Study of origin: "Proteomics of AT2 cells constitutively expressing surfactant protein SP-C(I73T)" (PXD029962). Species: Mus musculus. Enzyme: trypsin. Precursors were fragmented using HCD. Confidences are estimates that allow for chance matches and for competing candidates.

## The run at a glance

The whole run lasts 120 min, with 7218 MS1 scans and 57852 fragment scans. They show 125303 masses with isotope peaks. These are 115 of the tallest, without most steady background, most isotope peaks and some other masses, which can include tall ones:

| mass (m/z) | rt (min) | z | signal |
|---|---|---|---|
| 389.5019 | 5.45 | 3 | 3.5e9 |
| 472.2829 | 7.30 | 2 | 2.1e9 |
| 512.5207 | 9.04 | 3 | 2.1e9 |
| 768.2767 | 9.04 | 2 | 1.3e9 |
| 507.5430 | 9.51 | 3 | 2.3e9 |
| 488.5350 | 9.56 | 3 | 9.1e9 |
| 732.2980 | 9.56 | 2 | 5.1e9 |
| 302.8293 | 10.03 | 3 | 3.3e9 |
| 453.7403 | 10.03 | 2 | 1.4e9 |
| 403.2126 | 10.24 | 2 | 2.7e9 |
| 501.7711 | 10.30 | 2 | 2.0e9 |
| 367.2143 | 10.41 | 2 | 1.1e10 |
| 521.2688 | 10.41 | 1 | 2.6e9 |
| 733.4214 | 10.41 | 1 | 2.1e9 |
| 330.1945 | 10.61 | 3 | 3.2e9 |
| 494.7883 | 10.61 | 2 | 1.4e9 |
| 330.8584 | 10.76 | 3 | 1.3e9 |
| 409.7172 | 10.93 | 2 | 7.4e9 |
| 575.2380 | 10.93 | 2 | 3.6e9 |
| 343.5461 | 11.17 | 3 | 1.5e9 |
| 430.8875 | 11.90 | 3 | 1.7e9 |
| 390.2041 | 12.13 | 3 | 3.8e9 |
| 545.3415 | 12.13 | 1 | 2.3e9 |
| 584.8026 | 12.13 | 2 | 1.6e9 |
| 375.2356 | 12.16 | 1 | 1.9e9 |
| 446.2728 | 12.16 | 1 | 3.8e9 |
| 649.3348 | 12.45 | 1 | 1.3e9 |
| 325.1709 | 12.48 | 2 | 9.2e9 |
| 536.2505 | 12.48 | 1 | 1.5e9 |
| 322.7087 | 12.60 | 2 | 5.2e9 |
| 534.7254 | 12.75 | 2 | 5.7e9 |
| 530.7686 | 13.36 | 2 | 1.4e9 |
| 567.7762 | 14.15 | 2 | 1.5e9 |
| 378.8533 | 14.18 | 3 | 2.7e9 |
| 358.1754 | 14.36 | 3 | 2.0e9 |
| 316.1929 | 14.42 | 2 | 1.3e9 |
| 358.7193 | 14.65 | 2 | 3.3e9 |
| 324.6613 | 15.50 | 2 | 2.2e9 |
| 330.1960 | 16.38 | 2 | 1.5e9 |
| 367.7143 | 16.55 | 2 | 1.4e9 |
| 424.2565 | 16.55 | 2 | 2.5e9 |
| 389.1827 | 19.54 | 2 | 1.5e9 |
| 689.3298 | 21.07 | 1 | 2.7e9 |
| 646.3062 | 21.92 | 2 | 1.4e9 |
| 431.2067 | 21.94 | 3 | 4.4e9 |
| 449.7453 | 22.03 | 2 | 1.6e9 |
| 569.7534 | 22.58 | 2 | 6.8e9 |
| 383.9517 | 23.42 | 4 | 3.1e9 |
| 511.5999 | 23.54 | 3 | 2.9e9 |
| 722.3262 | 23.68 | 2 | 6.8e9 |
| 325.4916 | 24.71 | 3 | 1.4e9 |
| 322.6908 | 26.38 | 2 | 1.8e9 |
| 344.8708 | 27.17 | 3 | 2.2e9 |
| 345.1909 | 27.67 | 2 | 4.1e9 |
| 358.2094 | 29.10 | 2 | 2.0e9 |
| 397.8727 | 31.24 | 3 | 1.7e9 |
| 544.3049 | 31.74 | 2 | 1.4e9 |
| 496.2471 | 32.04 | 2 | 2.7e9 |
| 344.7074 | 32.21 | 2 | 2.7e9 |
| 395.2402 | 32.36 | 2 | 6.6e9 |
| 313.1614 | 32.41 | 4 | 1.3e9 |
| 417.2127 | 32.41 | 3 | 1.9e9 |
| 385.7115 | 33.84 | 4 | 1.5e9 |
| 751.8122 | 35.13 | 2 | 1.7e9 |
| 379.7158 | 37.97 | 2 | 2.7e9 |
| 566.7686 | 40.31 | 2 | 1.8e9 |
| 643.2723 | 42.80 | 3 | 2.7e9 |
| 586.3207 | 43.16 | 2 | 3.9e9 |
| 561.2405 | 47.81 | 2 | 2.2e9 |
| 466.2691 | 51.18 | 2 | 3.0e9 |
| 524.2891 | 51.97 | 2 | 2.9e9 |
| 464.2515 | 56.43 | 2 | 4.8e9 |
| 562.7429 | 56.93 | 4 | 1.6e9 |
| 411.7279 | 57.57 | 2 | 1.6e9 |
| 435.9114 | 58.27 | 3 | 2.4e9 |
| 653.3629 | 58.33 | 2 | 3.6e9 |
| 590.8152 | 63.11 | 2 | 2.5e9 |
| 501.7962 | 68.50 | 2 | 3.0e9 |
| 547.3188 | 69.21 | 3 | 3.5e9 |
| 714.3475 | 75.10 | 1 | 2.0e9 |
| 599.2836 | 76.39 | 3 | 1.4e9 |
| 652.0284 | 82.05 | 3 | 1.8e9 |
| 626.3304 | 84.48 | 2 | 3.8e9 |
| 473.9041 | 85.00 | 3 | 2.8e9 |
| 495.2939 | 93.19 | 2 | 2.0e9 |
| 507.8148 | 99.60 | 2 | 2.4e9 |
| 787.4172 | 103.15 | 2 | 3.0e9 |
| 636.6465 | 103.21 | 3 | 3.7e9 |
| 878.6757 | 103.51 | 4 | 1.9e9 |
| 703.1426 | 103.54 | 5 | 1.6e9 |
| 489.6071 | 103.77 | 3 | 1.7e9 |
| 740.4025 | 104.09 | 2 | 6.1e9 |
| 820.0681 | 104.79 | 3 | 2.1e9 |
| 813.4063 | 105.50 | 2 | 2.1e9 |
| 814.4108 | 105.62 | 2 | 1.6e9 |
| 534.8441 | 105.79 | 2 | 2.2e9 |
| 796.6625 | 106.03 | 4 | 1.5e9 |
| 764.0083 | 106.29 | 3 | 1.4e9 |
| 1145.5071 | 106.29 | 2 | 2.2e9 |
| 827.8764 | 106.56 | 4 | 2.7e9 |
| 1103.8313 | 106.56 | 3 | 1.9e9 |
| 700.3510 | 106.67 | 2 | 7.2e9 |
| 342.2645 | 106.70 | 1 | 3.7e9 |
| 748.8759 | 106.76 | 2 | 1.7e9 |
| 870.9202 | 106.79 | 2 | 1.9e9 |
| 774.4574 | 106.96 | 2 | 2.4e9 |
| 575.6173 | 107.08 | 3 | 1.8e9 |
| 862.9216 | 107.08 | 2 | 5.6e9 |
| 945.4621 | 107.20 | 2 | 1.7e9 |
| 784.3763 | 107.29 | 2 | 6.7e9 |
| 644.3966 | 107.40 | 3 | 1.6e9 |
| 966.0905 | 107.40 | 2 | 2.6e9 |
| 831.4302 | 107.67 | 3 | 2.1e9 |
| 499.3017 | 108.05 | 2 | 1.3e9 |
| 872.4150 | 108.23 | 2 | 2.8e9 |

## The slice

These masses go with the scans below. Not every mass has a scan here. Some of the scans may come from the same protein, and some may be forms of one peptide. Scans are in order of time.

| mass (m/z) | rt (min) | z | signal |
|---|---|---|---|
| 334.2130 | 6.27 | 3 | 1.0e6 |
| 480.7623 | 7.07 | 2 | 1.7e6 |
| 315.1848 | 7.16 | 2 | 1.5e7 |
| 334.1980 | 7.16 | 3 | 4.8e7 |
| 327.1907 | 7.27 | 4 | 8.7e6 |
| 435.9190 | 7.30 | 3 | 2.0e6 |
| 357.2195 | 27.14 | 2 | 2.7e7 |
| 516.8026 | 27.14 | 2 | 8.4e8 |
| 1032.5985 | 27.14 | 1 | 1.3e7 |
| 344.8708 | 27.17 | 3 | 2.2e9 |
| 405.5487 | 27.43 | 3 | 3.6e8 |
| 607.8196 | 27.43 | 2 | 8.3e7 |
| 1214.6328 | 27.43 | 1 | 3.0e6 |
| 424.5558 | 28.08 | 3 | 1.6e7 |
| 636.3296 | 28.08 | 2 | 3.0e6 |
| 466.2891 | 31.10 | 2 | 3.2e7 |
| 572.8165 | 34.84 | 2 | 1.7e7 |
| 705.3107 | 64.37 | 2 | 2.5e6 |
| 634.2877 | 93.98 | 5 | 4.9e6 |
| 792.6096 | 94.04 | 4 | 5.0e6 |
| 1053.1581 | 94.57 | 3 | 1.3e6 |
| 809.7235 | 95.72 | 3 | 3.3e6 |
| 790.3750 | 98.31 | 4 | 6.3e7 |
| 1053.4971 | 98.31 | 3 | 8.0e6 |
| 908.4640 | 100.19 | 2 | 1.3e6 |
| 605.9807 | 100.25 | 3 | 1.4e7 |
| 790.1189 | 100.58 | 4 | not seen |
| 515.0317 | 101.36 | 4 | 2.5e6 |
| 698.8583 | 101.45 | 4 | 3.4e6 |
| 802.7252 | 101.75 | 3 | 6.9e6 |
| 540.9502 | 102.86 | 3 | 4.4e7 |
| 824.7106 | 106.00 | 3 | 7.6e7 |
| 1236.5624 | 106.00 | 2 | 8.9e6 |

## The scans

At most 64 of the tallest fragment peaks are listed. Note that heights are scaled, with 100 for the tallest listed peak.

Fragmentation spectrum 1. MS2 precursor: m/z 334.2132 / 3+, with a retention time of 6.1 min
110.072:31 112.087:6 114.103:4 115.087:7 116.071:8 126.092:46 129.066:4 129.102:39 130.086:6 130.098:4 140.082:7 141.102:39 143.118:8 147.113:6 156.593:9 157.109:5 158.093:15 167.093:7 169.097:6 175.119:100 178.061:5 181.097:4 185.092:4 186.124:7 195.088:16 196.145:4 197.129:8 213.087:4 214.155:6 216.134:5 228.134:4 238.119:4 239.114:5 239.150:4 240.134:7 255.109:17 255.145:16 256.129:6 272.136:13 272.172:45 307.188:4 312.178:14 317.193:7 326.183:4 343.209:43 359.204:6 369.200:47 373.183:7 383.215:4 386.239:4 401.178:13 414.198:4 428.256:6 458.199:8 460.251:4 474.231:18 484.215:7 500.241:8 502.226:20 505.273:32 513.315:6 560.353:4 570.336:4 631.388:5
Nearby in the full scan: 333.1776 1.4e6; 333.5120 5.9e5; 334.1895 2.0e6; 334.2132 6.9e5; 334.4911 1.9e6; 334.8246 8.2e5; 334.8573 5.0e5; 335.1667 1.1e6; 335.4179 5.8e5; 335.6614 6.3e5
Candidate peptides:
#1 KQLATK[+14.0157]AAR: 85%
#2 other: 15%
Peak assignments: 175.119 = y1; 317.193 = y3; 560.353 = y5; 631.388 = y6; 157.109 = y1-H2O; 158.093 = y1-NH3; 307.188 = y6-H2O^2; 428.256 = y8-NH3^2; 239.150 = b2-H2O; 240.134 = b2-NH3; 112.087 = imm R-NH3

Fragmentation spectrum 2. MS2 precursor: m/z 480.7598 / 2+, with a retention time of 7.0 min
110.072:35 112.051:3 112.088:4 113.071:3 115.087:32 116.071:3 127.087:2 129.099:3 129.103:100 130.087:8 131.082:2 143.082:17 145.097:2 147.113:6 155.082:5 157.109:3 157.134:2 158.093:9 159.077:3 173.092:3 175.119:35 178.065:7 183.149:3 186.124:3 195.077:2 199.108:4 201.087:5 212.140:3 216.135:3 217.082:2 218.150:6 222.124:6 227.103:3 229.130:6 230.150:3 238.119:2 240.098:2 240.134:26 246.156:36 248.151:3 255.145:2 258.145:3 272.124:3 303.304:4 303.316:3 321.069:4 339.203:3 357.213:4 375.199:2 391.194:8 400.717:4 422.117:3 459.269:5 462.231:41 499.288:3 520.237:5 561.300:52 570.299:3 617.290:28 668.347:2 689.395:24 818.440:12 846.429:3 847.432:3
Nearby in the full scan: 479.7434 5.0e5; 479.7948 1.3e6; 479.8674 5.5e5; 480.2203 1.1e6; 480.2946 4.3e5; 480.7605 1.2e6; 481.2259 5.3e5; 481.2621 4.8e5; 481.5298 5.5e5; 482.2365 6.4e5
Candidate peptides:
#1 AAEKVSEAR: 99%
Peak assignments: 175.119 = y1; 246.156 = y2; 375.199 = y3; 462.231 = y4; 561.300 = y5; 689.395 = y6; 818.440 = y7; 143.082 = b2; 272.124 = b3; 499.288 = b5; 157.109 = y1-H2O; 158.093 = y1-NH3; 229.130 = y2-NH3; 400.717 = y7-H2O^2; 115.087 = a2; 173.092 = int. AE-CO; 201.087 = int. AE; 217.082 = int. SE; 230.150 = int. EK-CO; 240.134 = int. EK-H2O; 258.145 = int. EK; 339.203 = int. EKV-H2O; 357.213 = int. EKV; 112.088 = imm R-NH3

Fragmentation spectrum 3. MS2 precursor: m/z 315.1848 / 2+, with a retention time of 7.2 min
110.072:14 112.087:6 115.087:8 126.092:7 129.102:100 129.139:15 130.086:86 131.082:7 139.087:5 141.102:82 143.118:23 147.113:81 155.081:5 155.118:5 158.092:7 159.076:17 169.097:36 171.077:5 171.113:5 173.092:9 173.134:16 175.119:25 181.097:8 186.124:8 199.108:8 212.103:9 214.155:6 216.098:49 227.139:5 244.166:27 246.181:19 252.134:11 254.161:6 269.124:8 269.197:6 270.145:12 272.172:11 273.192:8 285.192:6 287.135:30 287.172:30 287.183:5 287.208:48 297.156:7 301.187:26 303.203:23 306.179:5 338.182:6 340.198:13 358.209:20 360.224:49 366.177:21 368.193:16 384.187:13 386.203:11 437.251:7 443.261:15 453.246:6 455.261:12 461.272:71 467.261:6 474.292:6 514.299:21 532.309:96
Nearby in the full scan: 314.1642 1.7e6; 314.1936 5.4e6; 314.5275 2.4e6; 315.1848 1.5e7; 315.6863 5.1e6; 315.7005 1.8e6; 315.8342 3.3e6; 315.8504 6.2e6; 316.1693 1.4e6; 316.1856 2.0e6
Candidate peptides:
#1 PATGGVK: 99%
Peak assignments: 147.113 = y1; 246.181 = y2; 303.203 = y3; 360.224 = y4; 461.272 = y5; 532.309 = y6; 169.097 = b2; 270.145 = b3; 384.187 = b5; 129.102 = y1-H2O; 130.086 = y1-NH3; 285.192 = y3-H2O; 443.261 = y5-H2O; 514.299 = y6-H2O; 252.134 = b3-H2O; 366.177 = b5-H2O; 141.102 = a2; 306.179 = precursor-H2O^2; 131.082 = int. TG-CO; 155.081 = int. AT-H2O; 159.076 = int. TG; 173.092 = int. AT; 216.098 = int. TGG; 287.135 = int. ATGG

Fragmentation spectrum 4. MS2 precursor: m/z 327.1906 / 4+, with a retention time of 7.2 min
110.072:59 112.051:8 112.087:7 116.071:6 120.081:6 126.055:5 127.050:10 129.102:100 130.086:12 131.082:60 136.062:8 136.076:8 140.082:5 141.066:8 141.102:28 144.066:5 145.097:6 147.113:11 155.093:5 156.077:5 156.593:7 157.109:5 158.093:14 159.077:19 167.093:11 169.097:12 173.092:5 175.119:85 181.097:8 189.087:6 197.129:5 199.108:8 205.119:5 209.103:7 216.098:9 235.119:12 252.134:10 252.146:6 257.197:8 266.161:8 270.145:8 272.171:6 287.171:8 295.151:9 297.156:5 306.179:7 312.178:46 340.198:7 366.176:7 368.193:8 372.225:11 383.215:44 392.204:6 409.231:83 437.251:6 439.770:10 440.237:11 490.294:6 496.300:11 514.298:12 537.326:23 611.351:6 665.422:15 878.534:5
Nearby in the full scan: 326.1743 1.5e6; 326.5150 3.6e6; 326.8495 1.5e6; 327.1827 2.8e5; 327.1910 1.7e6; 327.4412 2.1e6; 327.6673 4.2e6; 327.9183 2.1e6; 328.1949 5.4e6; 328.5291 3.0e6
Candidate peptides:
#1 SAPATGGVKKPHR: 99%
Peak assignments: 175.119 = y1; 312.178 = y2; 156.593 = y2^2; 409.231 = y3; 205.119 = y3^2; 537.326 = y4; 665.422 = y5; 878.534 = y8; 439.770 = y8^2; 490.294 = y9^2; 159.077 = b2; 157.109 = y1-H2O; 158.093 = y1-NH3; 295.151 = y2-NH3; 392.204 = y3-NH3; 141.066 = b2-H2O; 131.082 = a2; 141.102 = int. AP-CO; 145.097 = int. AT-CO; 169.097 = int. AP; 173.092 = int. AT; 216.098 = int. TGG; 235.119 = int. PH; 252.134 = int. PAT-H2O; 257.197 = int. KK; 270.145 = int. PAT; 110.072 = imm H; 112.087 = imm R-NH3

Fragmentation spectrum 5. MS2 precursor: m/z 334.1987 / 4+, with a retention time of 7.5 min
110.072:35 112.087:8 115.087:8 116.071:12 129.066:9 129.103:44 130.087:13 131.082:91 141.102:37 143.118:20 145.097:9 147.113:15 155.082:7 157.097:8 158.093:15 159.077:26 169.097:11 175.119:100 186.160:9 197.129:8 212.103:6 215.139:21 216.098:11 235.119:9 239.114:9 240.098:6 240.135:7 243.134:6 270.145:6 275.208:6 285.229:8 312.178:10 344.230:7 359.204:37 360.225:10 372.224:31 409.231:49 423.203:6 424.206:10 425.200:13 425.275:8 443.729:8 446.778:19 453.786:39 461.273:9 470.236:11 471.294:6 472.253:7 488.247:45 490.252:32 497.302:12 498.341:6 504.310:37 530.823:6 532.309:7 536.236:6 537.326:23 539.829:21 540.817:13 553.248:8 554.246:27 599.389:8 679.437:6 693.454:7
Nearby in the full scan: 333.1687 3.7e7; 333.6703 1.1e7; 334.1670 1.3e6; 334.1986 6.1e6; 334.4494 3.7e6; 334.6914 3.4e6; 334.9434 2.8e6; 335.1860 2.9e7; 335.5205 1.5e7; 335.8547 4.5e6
Relative to scan 4, the neutral mass is about 28.03 Da heavier. Shared peaks include that scan's b2, y1, y2, y3 and y4. Shifted by that mass, divided by the ion's charge: scan 4's y5 to 693.454, y8^2 to 453.786, y9^2 to 504.310.
Candidate peptides:
#1 SAPATGGVK[+28.0313]KPHR: 85%
#2 other: 15%
Peak assignments: 175.119 = y1; 312.178 = y2; 409.231 = y3; 537.326 = y4; 693.454 = y5; 425.275 = y7^2; 453.786 = y8^2; 504.310 = y9^2; 539.829 = y10^2; 360.225 = y10^3; 159.077 = b2; 158.093 = y1-NH3; 530.823 = y10-H2O^2; 131.082 = a2; 129.103 = int. GV-CO; 141.102 = int. AP-CO; 157.097 = int. GV; 169.097 = int. AP; 216.098 = int. TGG; 235.119 = int. PH; 240.135 = int. APA; 270.145 = int. PAT; 285.229 = int. K[+28.0313]K; 110.072 = imm H; 112.087 = imm R-NH3

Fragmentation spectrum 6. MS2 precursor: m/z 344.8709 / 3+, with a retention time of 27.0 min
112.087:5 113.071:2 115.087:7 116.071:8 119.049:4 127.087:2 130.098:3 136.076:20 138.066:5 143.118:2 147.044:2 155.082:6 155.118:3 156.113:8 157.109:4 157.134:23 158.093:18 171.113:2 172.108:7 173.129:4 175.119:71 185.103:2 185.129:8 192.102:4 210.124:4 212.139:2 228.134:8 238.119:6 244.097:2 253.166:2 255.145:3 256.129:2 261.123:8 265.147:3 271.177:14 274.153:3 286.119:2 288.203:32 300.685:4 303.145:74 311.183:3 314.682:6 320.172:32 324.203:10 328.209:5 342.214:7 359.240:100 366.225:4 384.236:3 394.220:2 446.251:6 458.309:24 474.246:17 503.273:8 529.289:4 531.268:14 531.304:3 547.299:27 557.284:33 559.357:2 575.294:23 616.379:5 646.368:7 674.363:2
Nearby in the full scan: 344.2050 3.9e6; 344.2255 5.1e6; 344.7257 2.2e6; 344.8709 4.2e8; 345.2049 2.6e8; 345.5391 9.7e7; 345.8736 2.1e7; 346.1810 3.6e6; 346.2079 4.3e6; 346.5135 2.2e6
Candidate peptides:
#1 YRPGTVALR: 99%
Peak assignments: 175.119 = y1; 288.203 = y2; 359.240 = y3; 458.309 = y4; 559.357 = y5; 616.379 = y6; 320.172 = b2; 474.246 = b4; 575.294 = b5; 674.363 = b6; 157.109 = y1-H2O; 158.093 = y1-NH3; 271.177 = y2-NH3; 342.214 = y3-NH3; 303.145 = b2-NH3; 557.284 = b5-H2O; 446.251 = a4; 547.299 = a5; 646.368 = a6; 127.087 = int. PG-CO; 143.118 = int. VA-CO; 155.082 = int. PG; 157.134 = int. AL-CO; 171.113 = int. VA; 185.129 = int. AL; 238.119 = int. PGT-H2O; 256.129 = int. PGT; 311.183 = int. RPG; 112.087 = imm R-NH3; 136.076 = imm Y

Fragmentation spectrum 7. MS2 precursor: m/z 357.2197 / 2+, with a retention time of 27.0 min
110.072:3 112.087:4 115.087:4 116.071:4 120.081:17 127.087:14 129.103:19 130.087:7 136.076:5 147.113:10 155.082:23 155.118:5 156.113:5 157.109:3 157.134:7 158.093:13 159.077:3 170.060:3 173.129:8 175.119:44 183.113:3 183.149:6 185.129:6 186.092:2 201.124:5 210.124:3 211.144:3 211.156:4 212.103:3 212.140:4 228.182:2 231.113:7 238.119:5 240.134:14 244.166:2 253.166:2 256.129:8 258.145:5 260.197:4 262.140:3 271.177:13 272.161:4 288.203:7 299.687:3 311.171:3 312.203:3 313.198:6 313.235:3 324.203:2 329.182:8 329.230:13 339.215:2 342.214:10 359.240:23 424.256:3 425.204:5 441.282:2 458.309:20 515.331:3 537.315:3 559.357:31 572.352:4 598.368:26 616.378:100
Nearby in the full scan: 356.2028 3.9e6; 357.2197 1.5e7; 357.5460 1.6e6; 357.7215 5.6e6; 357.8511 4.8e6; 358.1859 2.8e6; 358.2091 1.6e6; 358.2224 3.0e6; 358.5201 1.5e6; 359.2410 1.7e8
Compared with scan 6, the neutral mass is about 319.17 Da lighter. Recurring here: that scan's y1, y2, y3, y4, y5 and y6. Shifted by that mass: that scan's b4 to 155.082 (b2 here), b5 to 256.129 (b3 here).
Candidate peptides:
#1 PGTVALR: 99%
Peak assignments: 175.119 = y1; 288.203 = y2; 359.240 = y3; 458.309 = y4; 559.357 = y5; 616.378 = y6; 155.082 = b2; 256.129 = b3; 157.109 = y1-H2O; 158.093 = y1-NH3; 271.177 = y2-NH3; 342.214 = y3-NH3; 441.282 = y4-NH3; 598.368 = y6-H2O; 299.687 = y6-H2O^2; 238.119 = b3-H2O; 127.087 = a2; 157.134 = int. AL-CO; 159.077 = int. GT; 173.129 = int. TV-CO; 183.113 = int. TV-H2O; 185.129 = int. AL; 201.124 = int. TV; 240.134 = int. GTV-H2O; 258.145 = int. GTV; 272.161 = int. TVA; 329.182 = int. GTVA; 112.087 = imm R-NH3

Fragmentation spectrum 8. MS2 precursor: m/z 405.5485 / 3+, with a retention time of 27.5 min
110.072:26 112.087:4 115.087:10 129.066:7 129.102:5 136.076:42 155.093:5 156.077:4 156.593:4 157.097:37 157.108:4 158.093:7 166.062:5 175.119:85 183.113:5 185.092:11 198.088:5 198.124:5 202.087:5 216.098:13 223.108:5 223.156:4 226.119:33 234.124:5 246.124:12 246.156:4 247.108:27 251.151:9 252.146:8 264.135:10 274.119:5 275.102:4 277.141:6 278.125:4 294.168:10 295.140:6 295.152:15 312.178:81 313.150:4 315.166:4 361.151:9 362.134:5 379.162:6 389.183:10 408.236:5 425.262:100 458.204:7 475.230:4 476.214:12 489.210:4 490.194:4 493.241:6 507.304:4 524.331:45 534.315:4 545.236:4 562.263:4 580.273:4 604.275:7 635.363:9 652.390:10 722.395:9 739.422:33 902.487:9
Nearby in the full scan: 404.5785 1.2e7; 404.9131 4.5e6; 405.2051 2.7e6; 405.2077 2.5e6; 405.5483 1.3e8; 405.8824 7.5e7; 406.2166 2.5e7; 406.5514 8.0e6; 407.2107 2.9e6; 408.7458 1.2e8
Candidate peptides:
#1 SPQYSQVIHR: 99%
Peak assignments: 175.119 = y1; 312.178 = y2; 156.593 = y2^2; 425.262 = y3; 524.331 = y4; 652.390 = y5; 739.422 = y6; 902.487 = y7; 185.092 = b2; 313.150 = b3; 476.214 = b4; 157.108 = y1-H2O; 158.093 = y1-NH3; 294.168 = y2-H2O; 295.152 = y2-NH3; 408.236 = y3-NH3; 507.304 = y4-NH3; 635.363 = y5-NH3; 722.395 = y6-NH3; 295.140 = b3-H2O; 458.204 = b4-H2O; 545.236 = b5-H2O; 157.097 = a2; 198.088 = int. SQ-H2O; 198.124 = int. PQ-CO; 216.098 = int. SQ; 223.156 = int. IH-CO; 226.119 = int. PQ; 251.151 = int. IH; 315.166 = int. SQV; 361.151 = int. QYS-H2O; 379.162 = int. QYS; 389.183 = int. PQY; 604.275 = int. PQYSQ; 110.072 = imm H; 112.087 = imm R-NH3; 136.076 = imm Y

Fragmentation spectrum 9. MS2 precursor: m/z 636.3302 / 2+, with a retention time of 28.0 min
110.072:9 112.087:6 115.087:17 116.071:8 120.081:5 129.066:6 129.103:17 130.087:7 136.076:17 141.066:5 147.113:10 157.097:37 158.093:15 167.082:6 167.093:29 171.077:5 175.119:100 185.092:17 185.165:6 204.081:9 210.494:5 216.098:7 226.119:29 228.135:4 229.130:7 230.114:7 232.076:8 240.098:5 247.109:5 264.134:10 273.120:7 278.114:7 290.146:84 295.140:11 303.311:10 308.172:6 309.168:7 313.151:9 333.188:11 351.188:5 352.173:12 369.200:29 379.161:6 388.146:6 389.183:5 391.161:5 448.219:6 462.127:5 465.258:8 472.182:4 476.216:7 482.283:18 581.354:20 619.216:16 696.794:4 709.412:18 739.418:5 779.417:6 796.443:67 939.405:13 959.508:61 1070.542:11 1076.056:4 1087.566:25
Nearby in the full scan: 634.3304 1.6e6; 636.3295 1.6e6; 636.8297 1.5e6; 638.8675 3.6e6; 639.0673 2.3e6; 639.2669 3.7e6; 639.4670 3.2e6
Compared with scan 8, this peptide measures about 57.02 Da heavier. Recurring here: scan 8's b2, b3, b4 and y1. Shifted by that mass: that scan's y2 to 369.200, y3 to 482.283, y4 to 581.354, y5 to 709.412, y6 to 796.443.
Candidate peptides:
#1 SPQYSQVIH[+57.0215]R: 90%
Peak assignments: 175.119 = y1; 369.200 = y2; 482.283 = y3; 581.354 = y4; 709.412 = y5; 796.443 = y6; 959.508 = y7; 1087.566 = y8; 185.092 = b2; 313.151 = b3; 476.216 = b4; 158.093 = y1-NH3; 351.188 = y2-H2O; 352.173 = y2-NH3; 465.258 = y3-NH3; 779.417 = y6-NH3; 1070.542 = y8-NH3; 167.082 = b2-H2O; 295.140 = b3-H2O; 157.097 = a2; 448.219 = a4; 216.098 = int. SQ; 226.119 = int. PQ; 228.135 = int. QV; 308.172 = int. IH[+57.0215]; 379.161 = int. QYS; 389.183 = int. PQY; 110.072 = imm H; 112.087 = imm R-NH3; 136.076 = imm Y

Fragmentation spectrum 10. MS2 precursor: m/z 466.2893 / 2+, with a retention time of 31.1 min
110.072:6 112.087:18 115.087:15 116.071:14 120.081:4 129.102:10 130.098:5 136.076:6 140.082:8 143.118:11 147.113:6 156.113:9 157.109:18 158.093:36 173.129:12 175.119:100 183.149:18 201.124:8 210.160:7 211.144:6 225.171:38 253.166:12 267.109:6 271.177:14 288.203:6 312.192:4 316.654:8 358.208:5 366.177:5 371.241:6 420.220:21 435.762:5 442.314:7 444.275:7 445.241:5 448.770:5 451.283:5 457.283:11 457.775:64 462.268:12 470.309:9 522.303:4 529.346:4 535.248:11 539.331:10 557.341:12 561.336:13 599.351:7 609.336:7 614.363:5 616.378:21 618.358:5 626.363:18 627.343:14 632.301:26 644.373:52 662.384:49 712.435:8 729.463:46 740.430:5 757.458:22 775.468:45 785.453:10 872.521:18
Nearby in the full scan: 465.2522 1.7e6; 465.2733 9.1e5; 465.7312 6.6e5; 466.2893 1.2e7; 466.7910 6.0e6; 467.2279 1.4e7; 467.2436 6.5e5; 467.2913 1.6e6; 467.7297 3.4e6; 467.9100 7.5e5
Candidate peptides:
#1 RLSLSSLR: 65%
#2 RLSLSLSR: 10%
#3 other: 25%
The peaks leave doubt about the order of one residue pair.
Peak assignments (top candidate): 175.119 = y1; 288.203 = y2; 462.268 = y4; 662.384 = y6; 775.468 = y7; 470.309 = b4; 557.341 = b5; 644.373 = b6; 757.458 = b7; 157.109 = y1-H2O; 158.093 = y1-NH3; 271.177 = y2-NH3; 358.208 = y3-NH3; 445.241 = y4-NH3; 253.166 = b2-NH3; 539.331 = b5-H2O; 626.363 = b6-H2O; 627.343 = b6-NH3; 740.430 = b7-NH3; 442.314 = a4; 529.346 = a5; 616.378 = a6; 729.463 = a7; 457.283 = precursor-H2O^2; 457.775 = precursor-NH3^2; 173.129 = int. LS-CO; 201.124 = int. LS; 112.087 = imm R-NH3

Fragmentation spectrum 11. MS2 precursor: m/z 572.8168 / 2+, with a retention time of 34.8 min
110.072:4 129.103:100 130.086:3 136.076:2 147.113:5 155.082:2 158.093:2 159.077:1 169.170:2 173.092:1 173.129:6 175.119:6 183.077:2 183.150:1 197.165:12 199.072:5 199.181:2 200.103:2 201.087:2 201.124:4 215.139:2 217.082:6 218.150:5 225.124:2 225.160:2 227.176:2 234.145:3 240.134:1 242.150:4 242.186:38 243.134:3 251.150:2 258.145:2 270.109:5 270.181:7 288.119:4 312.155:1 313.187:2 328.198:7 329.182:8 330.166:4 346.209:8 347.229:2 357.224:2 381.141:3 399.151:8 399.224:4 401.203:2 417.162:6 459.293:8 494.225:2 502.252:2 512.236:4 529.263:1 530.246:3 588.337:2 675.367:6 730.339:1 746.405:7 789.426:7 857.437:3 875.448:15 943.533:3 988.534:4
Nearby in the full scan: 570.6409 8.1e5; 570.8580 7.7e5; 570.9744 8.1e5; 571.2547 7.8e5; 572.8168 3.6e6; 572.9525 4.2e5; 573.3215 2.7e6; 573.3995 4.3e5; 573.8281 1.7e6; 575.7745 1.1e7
Candidate peptides:
#1 [+57.0215]-VIEASEIQAK: 90%
Peak assignments: 147.113 = y1; 218.150 = y2; 346.209 = y3; 459.293 = y4; 588.337 = y5; 675.367 = y6; 746.405 = y7; 875.448 = y8; 988.534 = y9; 270.181 = b2; 399.224 = b3; 130.086 = y1-NH3; 201.124 = y2-NH3; 328.198 = y3-H2O; 329.182 = y3-NH3; 857.437 = y8-H2O; 129.103 = a1; 242.186 = a2; 159.077 = int. AS; 173.092 = int. EA-CO; 183.077 = int. EA-H2O; 199.072 = int. SE-H2O; 200.103 = int. QA; 201.087 = int. EA; 215.139 = int. IE-CO; 217.082 = int. SE; 225.124 = int. IE-H2O; 242.150 = int. IQ; 243.134 = int. IE; 270.109 = int. EAS-H2O; 288.119 = int. EAS; 312.155 = int. SEI-H2O; 313.187 = int. IQA; 330.166 = int. SEI; 401.203 = int. IEAS; 417.162 = int. EASE

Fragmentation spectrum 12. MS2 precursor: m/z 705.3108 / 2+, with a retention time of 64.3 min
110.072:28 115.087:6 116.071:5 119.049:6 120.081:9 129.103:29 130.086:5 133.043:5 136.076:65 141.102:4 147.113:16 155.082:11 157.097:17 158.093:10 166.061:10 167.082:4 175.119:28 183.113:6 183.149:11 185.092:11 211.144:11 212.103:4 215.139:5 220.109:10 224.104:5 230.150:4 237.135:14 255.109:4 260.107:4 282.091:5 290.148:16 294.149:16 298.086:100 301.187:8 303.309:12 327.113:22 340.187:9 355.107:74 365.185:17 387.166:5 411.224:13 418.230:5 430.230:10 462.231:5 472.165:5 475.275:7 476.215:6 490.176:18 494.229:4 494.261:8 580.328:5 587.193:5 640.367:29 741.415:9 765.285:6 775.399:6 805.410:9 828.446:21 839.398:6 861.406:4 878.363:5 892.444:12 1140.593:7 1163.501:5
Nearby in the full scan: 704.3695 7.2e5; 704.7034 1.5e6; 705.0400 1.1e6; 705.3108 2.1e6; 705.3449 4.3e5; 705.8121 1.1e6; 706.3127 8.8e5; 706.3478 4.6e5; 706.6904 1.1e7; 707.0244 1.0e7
Candidate peptides:
#1 C[+39.9949]GPGYSTPLEAM[+15.9949]K: 70%
#2 other: 30%
Peak assignments: 147.113 = y1; 294.149 = y2; 365.185 = y3; 494.229 = y4; 805.410 = y7; 892.444 = y8; 298.086 = b3; 355.107 = b4; 129.103 = y1-H2O; 130.086 = y1-NH3; 230.150 = y2-CH4SO; 301.187 = y3-CH4SO; 430.230 = y4-CH4SO; 476.215 = y4-H2O; 640.367 = y6-CH4SO; 741.415 = y7-CH4SO; 828.446 = y8-CH4SO; 587.193 = b6-H2O; 327.113 = a4; 212.103 = int. GPG; 340.187 = int. PLE; 411.224 = int. PLEA; 136.076 = imm Y

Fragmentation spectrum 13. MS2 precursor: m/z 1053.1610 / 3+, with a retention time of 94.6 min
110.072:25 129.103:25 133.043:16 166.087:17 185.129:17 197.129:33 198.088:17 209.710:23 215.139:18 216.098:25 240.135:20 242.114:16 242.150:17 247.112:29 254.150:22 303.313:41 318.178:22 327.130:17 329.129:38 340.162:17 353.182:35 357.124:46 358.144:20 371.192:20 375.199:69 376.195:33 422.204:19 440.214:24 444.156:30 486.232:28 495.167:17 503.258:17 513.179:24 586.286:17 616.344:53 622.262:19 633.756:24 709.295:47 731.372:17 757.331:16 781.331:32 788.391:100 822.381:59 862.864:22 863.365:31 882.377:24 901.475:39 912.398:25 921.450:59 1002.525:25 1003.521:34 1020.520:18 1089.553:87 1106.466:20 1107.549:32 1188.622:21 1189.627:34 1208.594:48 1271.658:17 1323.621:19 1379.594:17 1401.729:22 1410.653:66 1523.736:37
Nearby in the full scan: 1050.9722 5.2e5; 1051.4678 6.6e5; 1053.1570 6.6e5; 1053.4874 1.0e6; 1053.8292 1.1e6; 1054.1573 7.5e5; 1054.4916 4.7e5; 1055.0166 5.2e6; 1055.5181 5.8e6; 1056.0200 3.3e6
Candidate peptides:
#1 C[+57.0215]N[-17.0265]VSSLHTSHC[+57.0215]LASGEVM[+15.9949]VSTLGDLQGNGK: 40%
#2 other: 60%
Peak assignments: 318.178 = y3; 375.199 = y4; 503.258 = y5; 616.344 = y6; 731.372 = y7; 788.391 = y8; 901.475 = y9; 1002.525 = y10; 1089.553 = y11; 1188.622 = y12; 357.124 = b3; 444.156 = b4; 781.331 = b7; 882.377 = b8; 1106.466 = b10; 633.756 = b11^2; 1379.594 = b12; 129.103 = y1-H2O; 486.232 = y5-NH3; 1271.658 = y13-CH4SO; 513.179 = b5-H2O; 133.043 = a1; 329.129 = a3; 185.129 = int. LA; 197.129 = int. TL-H2O; 198.088 = int. ASG-H2O; 215.139 = int. TL; 216.098 = int. ASG; 242.150 = int. LQ; 247.112 = int. VM[+15.9949]; 110.072 = imm H

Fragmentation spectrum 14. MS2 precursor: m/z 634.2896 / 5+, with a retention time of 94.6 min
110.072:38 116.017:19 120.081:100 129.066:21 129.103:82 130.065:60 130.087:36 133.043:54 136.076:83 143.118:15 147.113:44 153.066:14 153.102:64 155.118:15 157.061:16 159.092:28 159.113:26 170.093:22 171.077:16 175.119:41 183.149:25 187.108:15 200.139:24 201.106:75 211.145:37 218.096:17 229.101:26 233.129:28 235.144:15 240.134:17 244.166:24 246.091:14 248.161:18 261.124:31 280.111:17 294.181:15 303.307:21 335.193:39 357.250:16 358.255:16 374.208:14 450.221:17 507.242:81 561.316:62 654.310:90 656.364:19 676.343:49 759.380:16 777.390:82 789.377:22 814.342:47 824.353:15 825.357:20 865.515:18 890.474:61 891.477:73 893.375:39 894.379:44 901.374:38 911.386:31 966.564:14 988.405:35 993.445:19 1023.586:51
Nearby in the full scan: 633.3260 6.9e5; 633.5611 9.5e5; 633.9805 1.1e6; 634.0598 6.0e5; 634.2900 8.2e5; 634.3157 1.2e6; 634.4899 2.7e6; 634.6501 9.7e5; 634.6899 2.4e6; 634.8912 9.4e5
Candidate peptides:
#1 LPMPYLKDELHHSGWNTC[+57.0215]SSC[+57.0215]FGDSTK: 90%
Peak assignments: 147.113 = y1; 248.161 = y2; 335.193 = y3; 450.221 = y4; 507.242 = y5; 654.310 = y6; 814.342 = y7; 901.374 = y8; 988.405 = y9; 211.145 = b2; 129.103 = y1-H2O; 130.087 = y1-NH3; 183.149 = a2; 374.208 = int. PYL; 110.072 = imm H; 120.081 = imm F; 133.043 = imm C(cam); 136.076 = imm Y
Likely also present: SVEHADGQSVLTDSLWR (3+, m/z 633.98): 175.119 = y1; 187.108 = b2; 561.316 = y4; 676.343 = y5; 777.390 = y6; 824.353 = b8; 890.474 = y7; 911.386 = b9

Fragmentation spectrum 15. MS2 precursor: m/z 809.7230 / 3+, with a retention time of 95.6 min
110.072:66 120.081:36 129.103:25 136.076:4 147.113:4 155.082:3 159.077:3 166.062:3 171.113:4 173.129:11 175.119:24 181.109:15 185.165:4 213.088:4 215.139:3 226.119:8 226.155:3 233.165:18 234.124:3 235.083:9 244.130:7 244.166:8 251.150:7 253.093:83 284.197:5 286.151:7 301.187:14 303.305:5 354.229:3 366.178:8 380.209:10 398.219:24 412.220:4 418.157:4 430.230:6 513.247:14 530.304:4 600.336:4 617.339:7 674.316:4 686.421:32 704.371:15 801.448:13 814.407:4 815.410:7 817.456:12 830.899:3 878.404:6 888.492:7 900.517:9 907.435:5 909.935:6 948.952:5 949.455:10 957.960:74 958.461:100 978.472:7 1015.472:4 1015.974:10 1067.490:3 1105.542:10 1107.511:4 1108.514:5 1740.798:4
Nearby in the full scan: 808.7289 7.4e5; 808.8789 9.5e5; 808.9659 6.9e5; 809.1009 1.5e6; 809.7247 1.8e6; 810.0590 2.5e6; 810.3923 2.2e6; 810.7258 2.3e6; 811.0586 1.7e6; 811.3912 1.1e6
Candidate peptides: no peptide assigned

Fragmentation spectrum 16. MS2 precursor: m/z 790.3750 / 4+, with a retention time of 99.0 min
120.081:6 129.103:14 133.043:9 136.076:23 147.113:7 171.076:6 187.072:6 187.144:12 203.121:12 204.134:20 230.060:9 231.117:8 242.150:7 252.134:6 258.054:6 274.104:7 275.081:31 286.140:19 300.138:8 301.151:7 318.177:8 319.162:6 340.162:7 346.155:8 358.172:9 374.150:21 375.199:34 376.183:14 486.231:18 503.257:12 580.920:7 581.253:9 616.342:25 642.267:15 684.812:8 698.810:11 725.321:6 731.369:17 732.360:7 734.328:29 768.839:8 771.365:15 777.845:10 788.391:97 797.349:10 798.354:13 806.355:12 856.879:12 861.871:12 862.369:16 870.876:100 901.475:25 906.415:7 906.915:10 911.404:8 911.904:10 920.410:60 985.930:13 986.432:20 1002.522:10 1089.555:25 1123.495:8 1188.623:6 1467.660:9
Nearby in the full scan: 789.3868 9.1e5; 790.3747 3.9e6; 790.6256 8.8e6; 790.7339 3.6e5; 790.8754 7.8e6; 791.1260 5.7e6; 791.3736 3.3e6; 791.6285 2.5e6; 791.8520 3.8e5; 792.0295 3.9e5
Candidate peptides:
#1 C[+57.0215]NVSSLHTSHC[+57.0215]LASGEVMVSTLGDLQGNGK: 99%
Peak assignments: 147.113 = y1; 204.134 = y2; 318.177 = y3; 375.199 = y4; 503.257 = y5; 252.134 = y5^2; 616.342 = y6; 731.369 = y7; 788.391 = y8; 901.475 = y9; 1002.522 = y10; 1089.555 = y11; 1188.623 = y12; 275.081 = b2; 374.150 = b3; 798.354 = b7; 986.432 = b9; 1123.495 = b10; 642.267 = b11^2; 698.810 = b12^2; 1467.660 = b13; 734.328 = b13^2; 777.845 = b14^2; 806.355 = b15^2; 870.876 = b16^2; 580.920 = b16^3; 920.410 = b17^2; 985.930 = b18^2; 129.103 = y1-H2O; 301.151 = y3-NH3; 358.172 = y4-NH3; 486.231 = y5-NH3; 771.365 = y8-NH3; 258.054 = b2-NH3; 725.321 = b13-H2O^2; 768.839 = b14-H2O^2; 797.349 = b15-H2O^2; 861.871 = b16-H2O^2; 862.369 = b16-NH3^2; 911.404 = b17-H2O^2; 911.904 = b17-NH3^2; 133.043 = a1; 346.155 = a3; 187.072 = int. GE; 203.121 = int. VM-CO; 231.117 = int. VM; 242.150 = int. LQ; 274.104 = int. SGE; 286.140 = int. GEV; 581.253 = b16^3+i

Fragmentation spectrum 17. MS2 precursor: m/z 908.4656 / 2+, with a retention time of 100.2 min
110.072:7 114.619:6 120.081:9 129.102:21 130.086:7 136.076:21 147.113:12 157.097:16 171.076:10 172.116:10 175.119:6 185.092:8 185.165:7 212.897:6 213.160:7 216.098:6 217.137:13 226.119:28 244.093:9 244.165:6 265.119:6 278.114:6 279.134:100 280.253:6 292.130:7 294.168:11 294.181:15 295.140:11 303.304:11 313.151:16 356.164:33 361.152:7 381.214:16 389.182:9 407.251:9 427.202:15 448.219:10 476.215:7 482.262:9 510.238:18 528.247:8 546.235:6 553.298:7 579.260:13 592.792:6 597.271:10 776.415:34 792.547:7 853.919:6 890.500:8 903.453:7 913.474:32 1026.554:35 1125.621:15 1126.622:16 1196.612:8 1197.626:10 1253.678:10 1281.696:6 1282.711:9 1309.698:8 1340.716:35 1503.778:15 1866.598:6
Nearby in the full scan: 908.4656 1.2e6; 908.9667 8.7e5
Against scan 9, this peptide measures about 544.27 Da heavier. Recurring here: that scan's b2, b3 and b4. Moved by the same mass: that scan's y2 to 913.474 (y7 here), y3 to 1026.554 (y8 here), y4 to 1125.621 (y9 here), y5 to 1253.678 (y10 here), y6 to 1340.716 (y11 here).
Candidate peptides:
#1 SPQYSQVIHRLPMPY: 99%
Peak assignments: 279.134 = y2; 776.415 = y6; 913.474 = y7; 1026.554 = y8; 1125.621 = y9; 1253.678 = y10; 1340.716 = y11; 1503.778 = y12; 185.092 = b2; 313.151 = b3; 476.215 = b4; 903.453 = b8; 1196.612 = b10; 1309.698 = b11; 295.140 = b3-H2O; 157.097 = a2; 448.219 = a4; 185.165 = int. VI-CO; 213.160 = int. VI; 216.098 = int. SQ; 226.119 = int. PQ; 292.130 = int. QY; 294.168 = int. HR; 389.182 = int. PQY; 407.251 = int. IHR; 110.072 = imm H; 136.076 = imm Y; 1126.622 = y9+i

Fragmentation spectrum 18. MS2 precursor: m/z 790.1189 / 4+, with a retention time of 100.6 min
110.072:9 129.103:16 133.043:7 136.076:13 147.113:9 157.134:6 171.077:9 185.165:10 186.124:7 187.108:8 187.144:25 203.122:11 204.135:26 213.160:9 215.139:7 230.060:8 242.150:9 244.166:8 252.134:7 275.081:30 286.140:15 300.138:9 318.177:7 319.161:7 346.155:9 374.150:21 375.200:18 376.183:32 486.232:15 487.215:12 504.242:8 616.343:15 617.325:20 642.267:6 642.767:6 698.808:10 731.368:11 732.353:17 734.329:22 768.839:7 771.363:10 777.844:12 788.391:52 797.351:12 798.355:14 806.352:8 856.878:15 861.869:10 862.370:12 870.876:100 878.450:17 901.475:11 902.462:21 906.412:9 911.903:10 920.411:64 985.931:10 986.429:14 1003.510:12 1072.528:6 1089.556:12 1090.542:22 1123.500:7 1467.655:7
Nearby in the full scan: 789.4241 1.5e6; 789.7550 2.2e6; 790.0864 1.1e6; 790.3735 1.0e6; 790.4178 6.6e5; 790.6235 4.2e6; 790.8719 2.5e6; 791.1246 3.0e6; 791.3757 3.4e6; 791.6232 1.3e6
Candidate peptides: unassigned

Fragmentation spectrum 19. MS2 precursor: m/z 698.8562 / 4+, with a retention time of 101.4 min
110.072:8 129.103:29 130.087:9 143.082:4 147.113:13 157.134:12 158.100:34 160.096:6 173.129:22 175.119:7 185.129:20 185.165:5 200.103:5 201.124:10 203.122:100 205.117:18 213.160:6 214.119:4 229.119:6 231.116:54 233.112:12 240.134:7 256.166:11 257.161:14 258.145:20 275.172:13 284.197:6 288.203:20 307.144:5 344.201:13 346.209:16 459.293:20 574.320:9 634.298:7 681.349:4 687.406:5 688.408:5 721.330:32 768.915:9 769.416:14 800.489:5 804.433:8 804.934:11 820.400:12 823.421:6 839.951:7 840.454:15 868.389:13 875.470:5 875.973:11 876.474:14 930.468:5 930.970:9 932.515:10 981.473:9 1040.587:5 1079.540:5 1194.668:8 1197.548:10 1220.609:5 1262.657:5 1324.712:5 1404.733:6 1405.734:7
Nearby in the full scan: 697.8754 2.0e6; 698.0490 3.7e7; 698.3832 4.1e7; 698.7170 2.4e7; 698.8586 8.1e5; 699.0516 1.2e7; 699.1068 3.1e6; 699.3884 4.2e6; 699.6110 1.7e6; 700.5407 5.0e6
Candidate peptides:
#1 C[+57.0215]PKPVIAAIHGGC[+57.0215]IGGGVDLVSAC[+57.0215]DIR: 90%
Peak assignments: 175.119 = y1; 288.203 = y2; 634.298 = y5; 721.330 = y6; 820.400 = y7; 681.349 = b13^2; 823.421 = b17^2; 930.468 = b19^2; 110.072 = imm H; 930.970 = b19^2+i

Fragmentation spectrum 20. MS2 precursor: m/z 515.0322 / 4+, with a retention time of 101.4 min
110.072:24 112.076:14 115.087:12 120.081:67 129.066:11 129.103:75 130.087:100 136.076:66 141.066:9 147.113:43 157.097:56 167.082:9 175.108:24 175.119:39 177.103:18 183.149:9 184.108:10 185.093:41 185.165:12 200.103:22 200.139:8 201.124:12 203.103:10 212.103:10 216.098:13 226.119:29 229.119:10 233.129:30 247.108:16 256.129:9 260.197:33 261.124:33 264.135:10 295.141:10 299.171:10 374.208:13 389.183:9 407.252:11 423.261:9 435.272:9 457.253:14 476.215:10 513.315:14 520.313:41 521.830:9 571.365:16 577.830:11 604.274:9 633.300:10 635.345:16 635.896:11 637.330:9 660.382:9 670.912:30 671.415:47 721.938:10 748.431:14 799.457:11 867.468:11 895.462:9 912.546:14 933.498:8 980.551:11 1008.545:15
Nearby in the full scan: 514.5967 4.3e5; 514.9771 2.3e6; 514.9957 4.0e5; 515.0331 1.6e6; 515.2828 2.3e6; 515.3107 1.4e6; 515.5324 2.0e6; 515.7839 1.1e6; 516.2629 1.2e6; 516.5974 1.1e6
Relative to scan 17, this peptide measures about 241.18 Da heavier. Shared peaks include that scan's b2 and b4. Moved by the same mass: that scan's y2 to 520.313 (y4 here).
Candidate peptides:
#1 SPQYSQVIHRLPMPYLK: 90%
Peak assignments: 147.113 = y1; 260.197 = y2; 423.261 = y3; 520.313 = y4; 577.830 = y9^2; 185.093 = b2; 476.215 = b4; 129.103 = y1-H2O; 130.087 = y1-NH3; 167.082 = b2-H2O; 295.141 = b3-H2O; 157.097 = a2; 374.208 = int. PYL; 389.183 = int. PQY; 407.252 = int. IHR; 604.274 = int. PQYSQ; 110.072 = imm H; 136.076 = imm Y

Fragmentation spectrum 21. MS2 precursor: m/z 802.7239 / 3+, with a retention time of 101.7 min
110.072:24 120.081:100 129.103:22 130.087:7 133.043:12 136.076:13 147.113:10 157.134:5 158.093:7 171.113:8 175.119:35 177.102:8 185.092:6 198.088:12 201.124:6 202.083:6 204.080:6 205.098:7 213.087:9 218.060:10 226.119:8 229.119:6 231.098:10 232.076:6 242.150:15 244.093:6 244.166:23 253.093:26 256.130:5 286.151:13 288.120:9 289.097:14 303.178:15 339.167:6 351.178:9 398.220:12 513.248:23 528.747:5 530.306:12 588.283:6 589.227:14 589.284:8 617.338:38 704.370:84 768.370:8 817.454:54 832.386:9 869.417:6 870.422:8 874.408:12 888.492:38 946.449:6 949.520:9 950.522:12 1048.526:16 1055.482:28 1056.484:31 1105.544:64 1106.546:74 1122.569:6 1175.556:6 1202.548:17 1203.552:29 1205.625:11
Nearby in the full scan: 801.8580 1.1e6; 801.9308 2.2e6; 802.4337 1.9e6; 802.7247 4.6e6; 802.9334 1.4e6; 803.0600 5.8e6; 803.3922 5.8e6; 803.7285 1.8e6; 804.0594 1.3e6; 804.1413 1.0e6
Candidate peptides:
#1 FLHDPSATQ[+0.9840]GFVGC[+57.0215]ALSSNIQR: 98%
Peak assignments: 175.119 = y1; 303.178 = y2; 530.306 = y4; 617.338 = y5; 704.370 = y6; 817.454 = y7; 888.492 = y8; 1048.526 = y9; 1105.544 = y10; 398.220 = b3; 513.248 = b4; 768.370 = b7; 869.417 = b8; 1055.482 = b10; 1202.548 = b11; 158.093 = y1-NH3; 286.151 = y2-NH3; 177.102 = int. GF-CO; 185.092 = int. PS; 201.124 = int. LS; 202.083 = int. SN; 204.080 = int. C[+57.0215]A-CO; 205.098 = int. GF; 213.087 = int. DP; 218.060 = int. GC[+57.0215]; 231.098 = int. TQ[+0.9840]; 232.076 = int. C[+57.0215]A; 242.150 = int. IQ; 253.093 = int. HD; 256.130 = int. PSA; 288.120 = int. TQ[+0.9840]G; 289.097 = int. GC[+57.0215]A; 110.072 = imm H; 120.081 = imm F; 133.043 = imm C(cam); 1056.484 = b10+i; 1106.546 = y10+i

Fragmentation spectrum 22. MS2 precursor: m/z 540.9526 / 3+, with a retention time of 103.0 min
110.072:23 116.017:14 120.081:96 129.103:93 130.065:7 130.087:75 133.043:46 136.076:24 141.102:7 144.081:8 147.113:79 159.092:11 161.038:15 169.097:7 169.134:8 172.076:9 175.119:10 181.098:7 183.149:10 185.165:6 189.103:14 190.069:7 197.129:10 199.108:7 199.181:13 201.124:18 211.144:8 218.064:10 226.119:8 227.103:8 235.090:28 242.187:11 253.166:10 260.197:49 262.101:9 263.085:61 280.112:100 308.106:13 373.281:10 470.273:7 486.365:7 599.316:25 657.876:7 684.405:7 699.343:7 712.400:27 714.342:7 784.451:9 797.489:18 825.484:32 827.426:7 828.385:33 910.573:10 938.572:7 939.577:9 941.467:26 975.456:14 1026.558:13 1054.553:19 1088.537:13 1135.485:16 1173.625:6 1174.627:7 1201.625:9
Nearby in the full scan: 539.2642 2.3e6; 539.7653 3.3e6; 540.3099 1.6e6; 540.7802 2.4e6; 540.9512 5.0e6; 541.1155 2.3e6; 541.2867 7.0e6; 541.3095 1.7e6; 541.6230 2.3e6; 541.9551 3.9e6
Candidate peptides:
#1 C[+57.0215]FNDLRAEELLLK: 90%
Peak assignments: 147.113 = y1; 260.197 = y2; 373.281 = y3; 486.365 = y4; 308.106 = b2; 1135.485 = b9; 129.103 = y1-H2O; 130.087 = y1-NH3; 242.187 = y2-H2O; 133.043 = a1; 280.112 = a2; 470.273 = int. LRAE; 120.081 = imm F

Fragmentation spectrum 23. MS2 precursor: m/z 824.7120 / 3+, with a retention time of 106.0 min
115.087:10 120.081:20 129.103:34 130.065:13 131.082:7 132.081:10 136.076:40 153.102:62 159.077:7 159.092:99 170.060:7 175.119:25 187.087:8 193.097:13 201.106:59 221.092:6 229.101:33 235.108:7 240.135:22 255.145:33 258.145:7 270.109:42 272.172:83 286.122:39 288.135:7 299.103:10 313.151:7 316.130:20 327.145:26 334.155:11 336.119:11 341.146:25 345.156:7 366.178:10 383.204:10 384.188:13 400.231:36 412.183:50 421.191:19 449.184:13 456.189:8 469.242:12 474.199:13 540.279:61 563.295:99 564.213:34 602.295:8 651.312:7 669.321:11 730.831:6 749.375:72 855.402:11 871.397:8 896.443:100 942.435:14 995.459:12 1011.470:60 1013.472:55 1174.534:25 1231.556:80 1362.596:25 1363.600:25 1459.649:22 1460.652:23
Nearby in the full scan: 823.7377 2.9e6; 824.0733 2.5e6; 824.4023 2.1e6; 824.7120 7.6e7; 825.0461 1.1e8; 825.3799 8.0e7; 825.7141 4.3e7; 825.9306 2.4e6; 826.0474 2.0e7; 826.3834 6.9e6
Candidate peptides:
#1 GTWEKPGDAAPMGYDFWYQPR: 99%
Peak assignments: 175.119 = y1; 272.172 = y2; 400.231 = y3; 563.295 = y4; 749.375 = y5; 896.443 = y6; 1011.470 = y7; 1174.534 = y8; 1231.556 = y9; 1362.596 = y10; 1459.649 = y11; 159.077 = b2; 345.156 = b3; 474.199 = b4; 602.295 = b5; 871.397 = b8; 942.435 = b9; 1013.472 = b10; 255.145 = y2-NH3; 383.204 = y3-NH3; 327.145 = b3-H2O; 456.189 = b4-H2O; 995.459 = b10-H2O; 131.082 = a2; 193.097 = int. GY-CO; 201.106 = int. PM-CO; 221.092 = int. GY; 229.101 = int. PM; 240.135 = int. AAP; 258.145 = int. EK; 270.109 = int. PGD; 286.122 = int. PMG; 288.135 = int. TW; 316.130 = int. WE; 334.155 = int. FW; 336.119 = int. GYD; 341.146 = int. PGDA; 412.183 = int. PGDAA; 449.184 = int. DFW; 564.213 = int. PMGYD; 120.081 = imm F; 136.076 = imm Y; 159.092 = imm W; 1363.600 = y10+i; 1460.652 = y11+i

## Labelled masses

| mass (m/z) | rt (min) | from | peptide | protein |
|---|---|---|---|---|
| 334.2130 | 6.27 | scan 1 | KQLATK[+14.0157]AAR | H3c1 (or a close relative) |
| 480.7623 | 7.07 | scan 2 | AAEKVSEAR | Atp6v1g1 |
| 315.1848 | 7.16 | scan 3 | PATGGVK | H3c1 (or a close relative) |
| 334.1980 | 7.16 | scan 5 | SAPATGGVK[+28.0313]KPHR | H3c1 (or a close relative) |
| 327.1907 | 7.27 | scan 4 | SAPATGGVKKPHR | H3c1 (or a close relative) |
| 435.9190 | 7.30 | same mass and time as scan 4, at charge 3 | SAPATGGVKKPHR | H3c1 (or a close relative) |
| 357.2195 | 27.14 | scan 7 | PGTVALR | H3c1 (or a close relative) |
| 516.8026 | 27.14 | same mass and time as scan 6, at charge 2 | YRPGTVALR | H3c1 (or a close relative) |
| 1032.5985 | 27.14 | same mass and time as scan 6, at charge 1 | YRPGTVALR | H3c1 (or a close relative) |
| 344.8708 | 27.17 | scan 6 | YRPGTVALR | H3c1 (or a close relative) |
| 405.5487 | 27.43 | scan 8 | SPQYSQVIHR | Selenbp1 (or a close relative) |
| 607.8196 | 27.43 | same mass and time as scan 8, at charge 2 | SPQYSQVIHR | Selenbp1 (or a close relative) |
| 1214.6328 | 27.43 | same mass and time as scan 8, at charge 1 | SPQYSQVIHR | Selenbp1 (or a close relative) |
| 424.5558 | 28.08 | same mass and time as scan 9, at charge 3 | SPQYSQVIH[+57.0215]R | Selenbp1 (or a close relative) |
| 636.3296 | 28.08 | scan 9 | SPQYSQVIH[+57.0215]R | Selenbp1 (or a close relative) |
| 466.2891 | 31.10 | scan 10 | RLSLSSLR (uncertain) | - |
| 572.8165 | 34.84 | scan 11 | [+57.0215]-VIEASEIQAK | Selenbp1 (or a close relative) |
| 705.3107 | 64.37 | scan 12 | C[+39.9949]GPGYSTPLEAM[+15.9949]K (uncertain) | Selenbp1, if the peptide is right |
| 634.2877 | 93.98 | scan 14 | LPMPYLKDELHHSGWNTC[+57.0215]SSC[+57.0215]FGDSTK | Selenbp1 (or a close relative) |
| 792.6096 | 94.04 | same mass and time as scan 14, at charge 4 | LPMPYLKDELHHSGWNTC[+57.0215]SSC[+57.0215]FGDSTK | Selenbp1 (or a close relative) |
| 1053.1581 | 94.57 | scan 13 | C[+57.0215]N[-17.0265]VSSLHTSHC[+57.0215]LASGEVM[+15.9949]VSTLGDLQGNGK (only a guess) | Selenbp1, if the peptide is right |
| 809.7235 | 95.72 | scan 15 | no label | - |
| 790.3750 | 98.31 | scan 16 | C[+57.0215]NVSSLHTSHC[+57.0215]LASGEVMVSTLGDLQGNGK | Selenbp1 |
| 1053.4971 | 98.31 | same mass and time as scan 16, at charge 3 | C[+57.0215]NVSSLHTSHC[+57.0215]LASGEVMVSTLGDLQGNGK | Selenbp1 |
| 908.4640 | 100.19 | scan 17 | SPQYSQVIHRLPMPY | Selenbp1 (or a close relative) |
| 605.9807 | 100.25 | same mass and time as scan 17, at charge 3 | SPQYSQVIHRLPMPY | Selenbp1 (or a close relative) |
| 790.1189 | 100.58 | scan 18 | no label | - |
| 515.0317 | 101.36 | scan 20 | SPQYSQVIHRLPMPYLK | Selenbp1 (or a close relative) |
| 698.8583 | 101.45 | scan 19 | C[+57.0215]PKPVIAAIHGGC[+57.0215]IGGGVDLVSAC[+57.0215]DIR | Ech1 |
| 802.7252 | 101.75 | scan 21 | FLHDPSATQ[+0.9840]GFVGC[+57.0215]ALSSNIQR | Selenbp1 (or a close relative) |
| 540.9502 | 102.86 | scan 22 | C[+57.0215]FNDLRAEELLLK | Casp6 |
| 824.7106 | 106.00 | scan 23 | GTWEKPGDAAPMGYDFWYQPR | Selenbp1 |
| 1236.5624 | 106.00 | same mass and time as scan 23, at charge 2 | GTWEKPGDAAPMGYDFWYQPR | Selenbp1 |

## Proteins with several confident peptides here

- Scans 1, 3, 4, 5, 6 and 7: 5 peptides of Histone H3.1 (H3c1, P68433). These scans cover residues 19-27 and 29-50 of its 136 residues. Each could also come from a close relative.
- Scans 8, 9, 11, 14, 16, 17, 20, 21 and 23: 8 peptides of Methanethiol oxidase (Selenbp1, P17563). These scans cover residues 53-89, 121-160, 175-195 and 255-276 of its 472 residues. 6 of the peptides could also come from a close relative. Scans 12 and 13 may belong here too.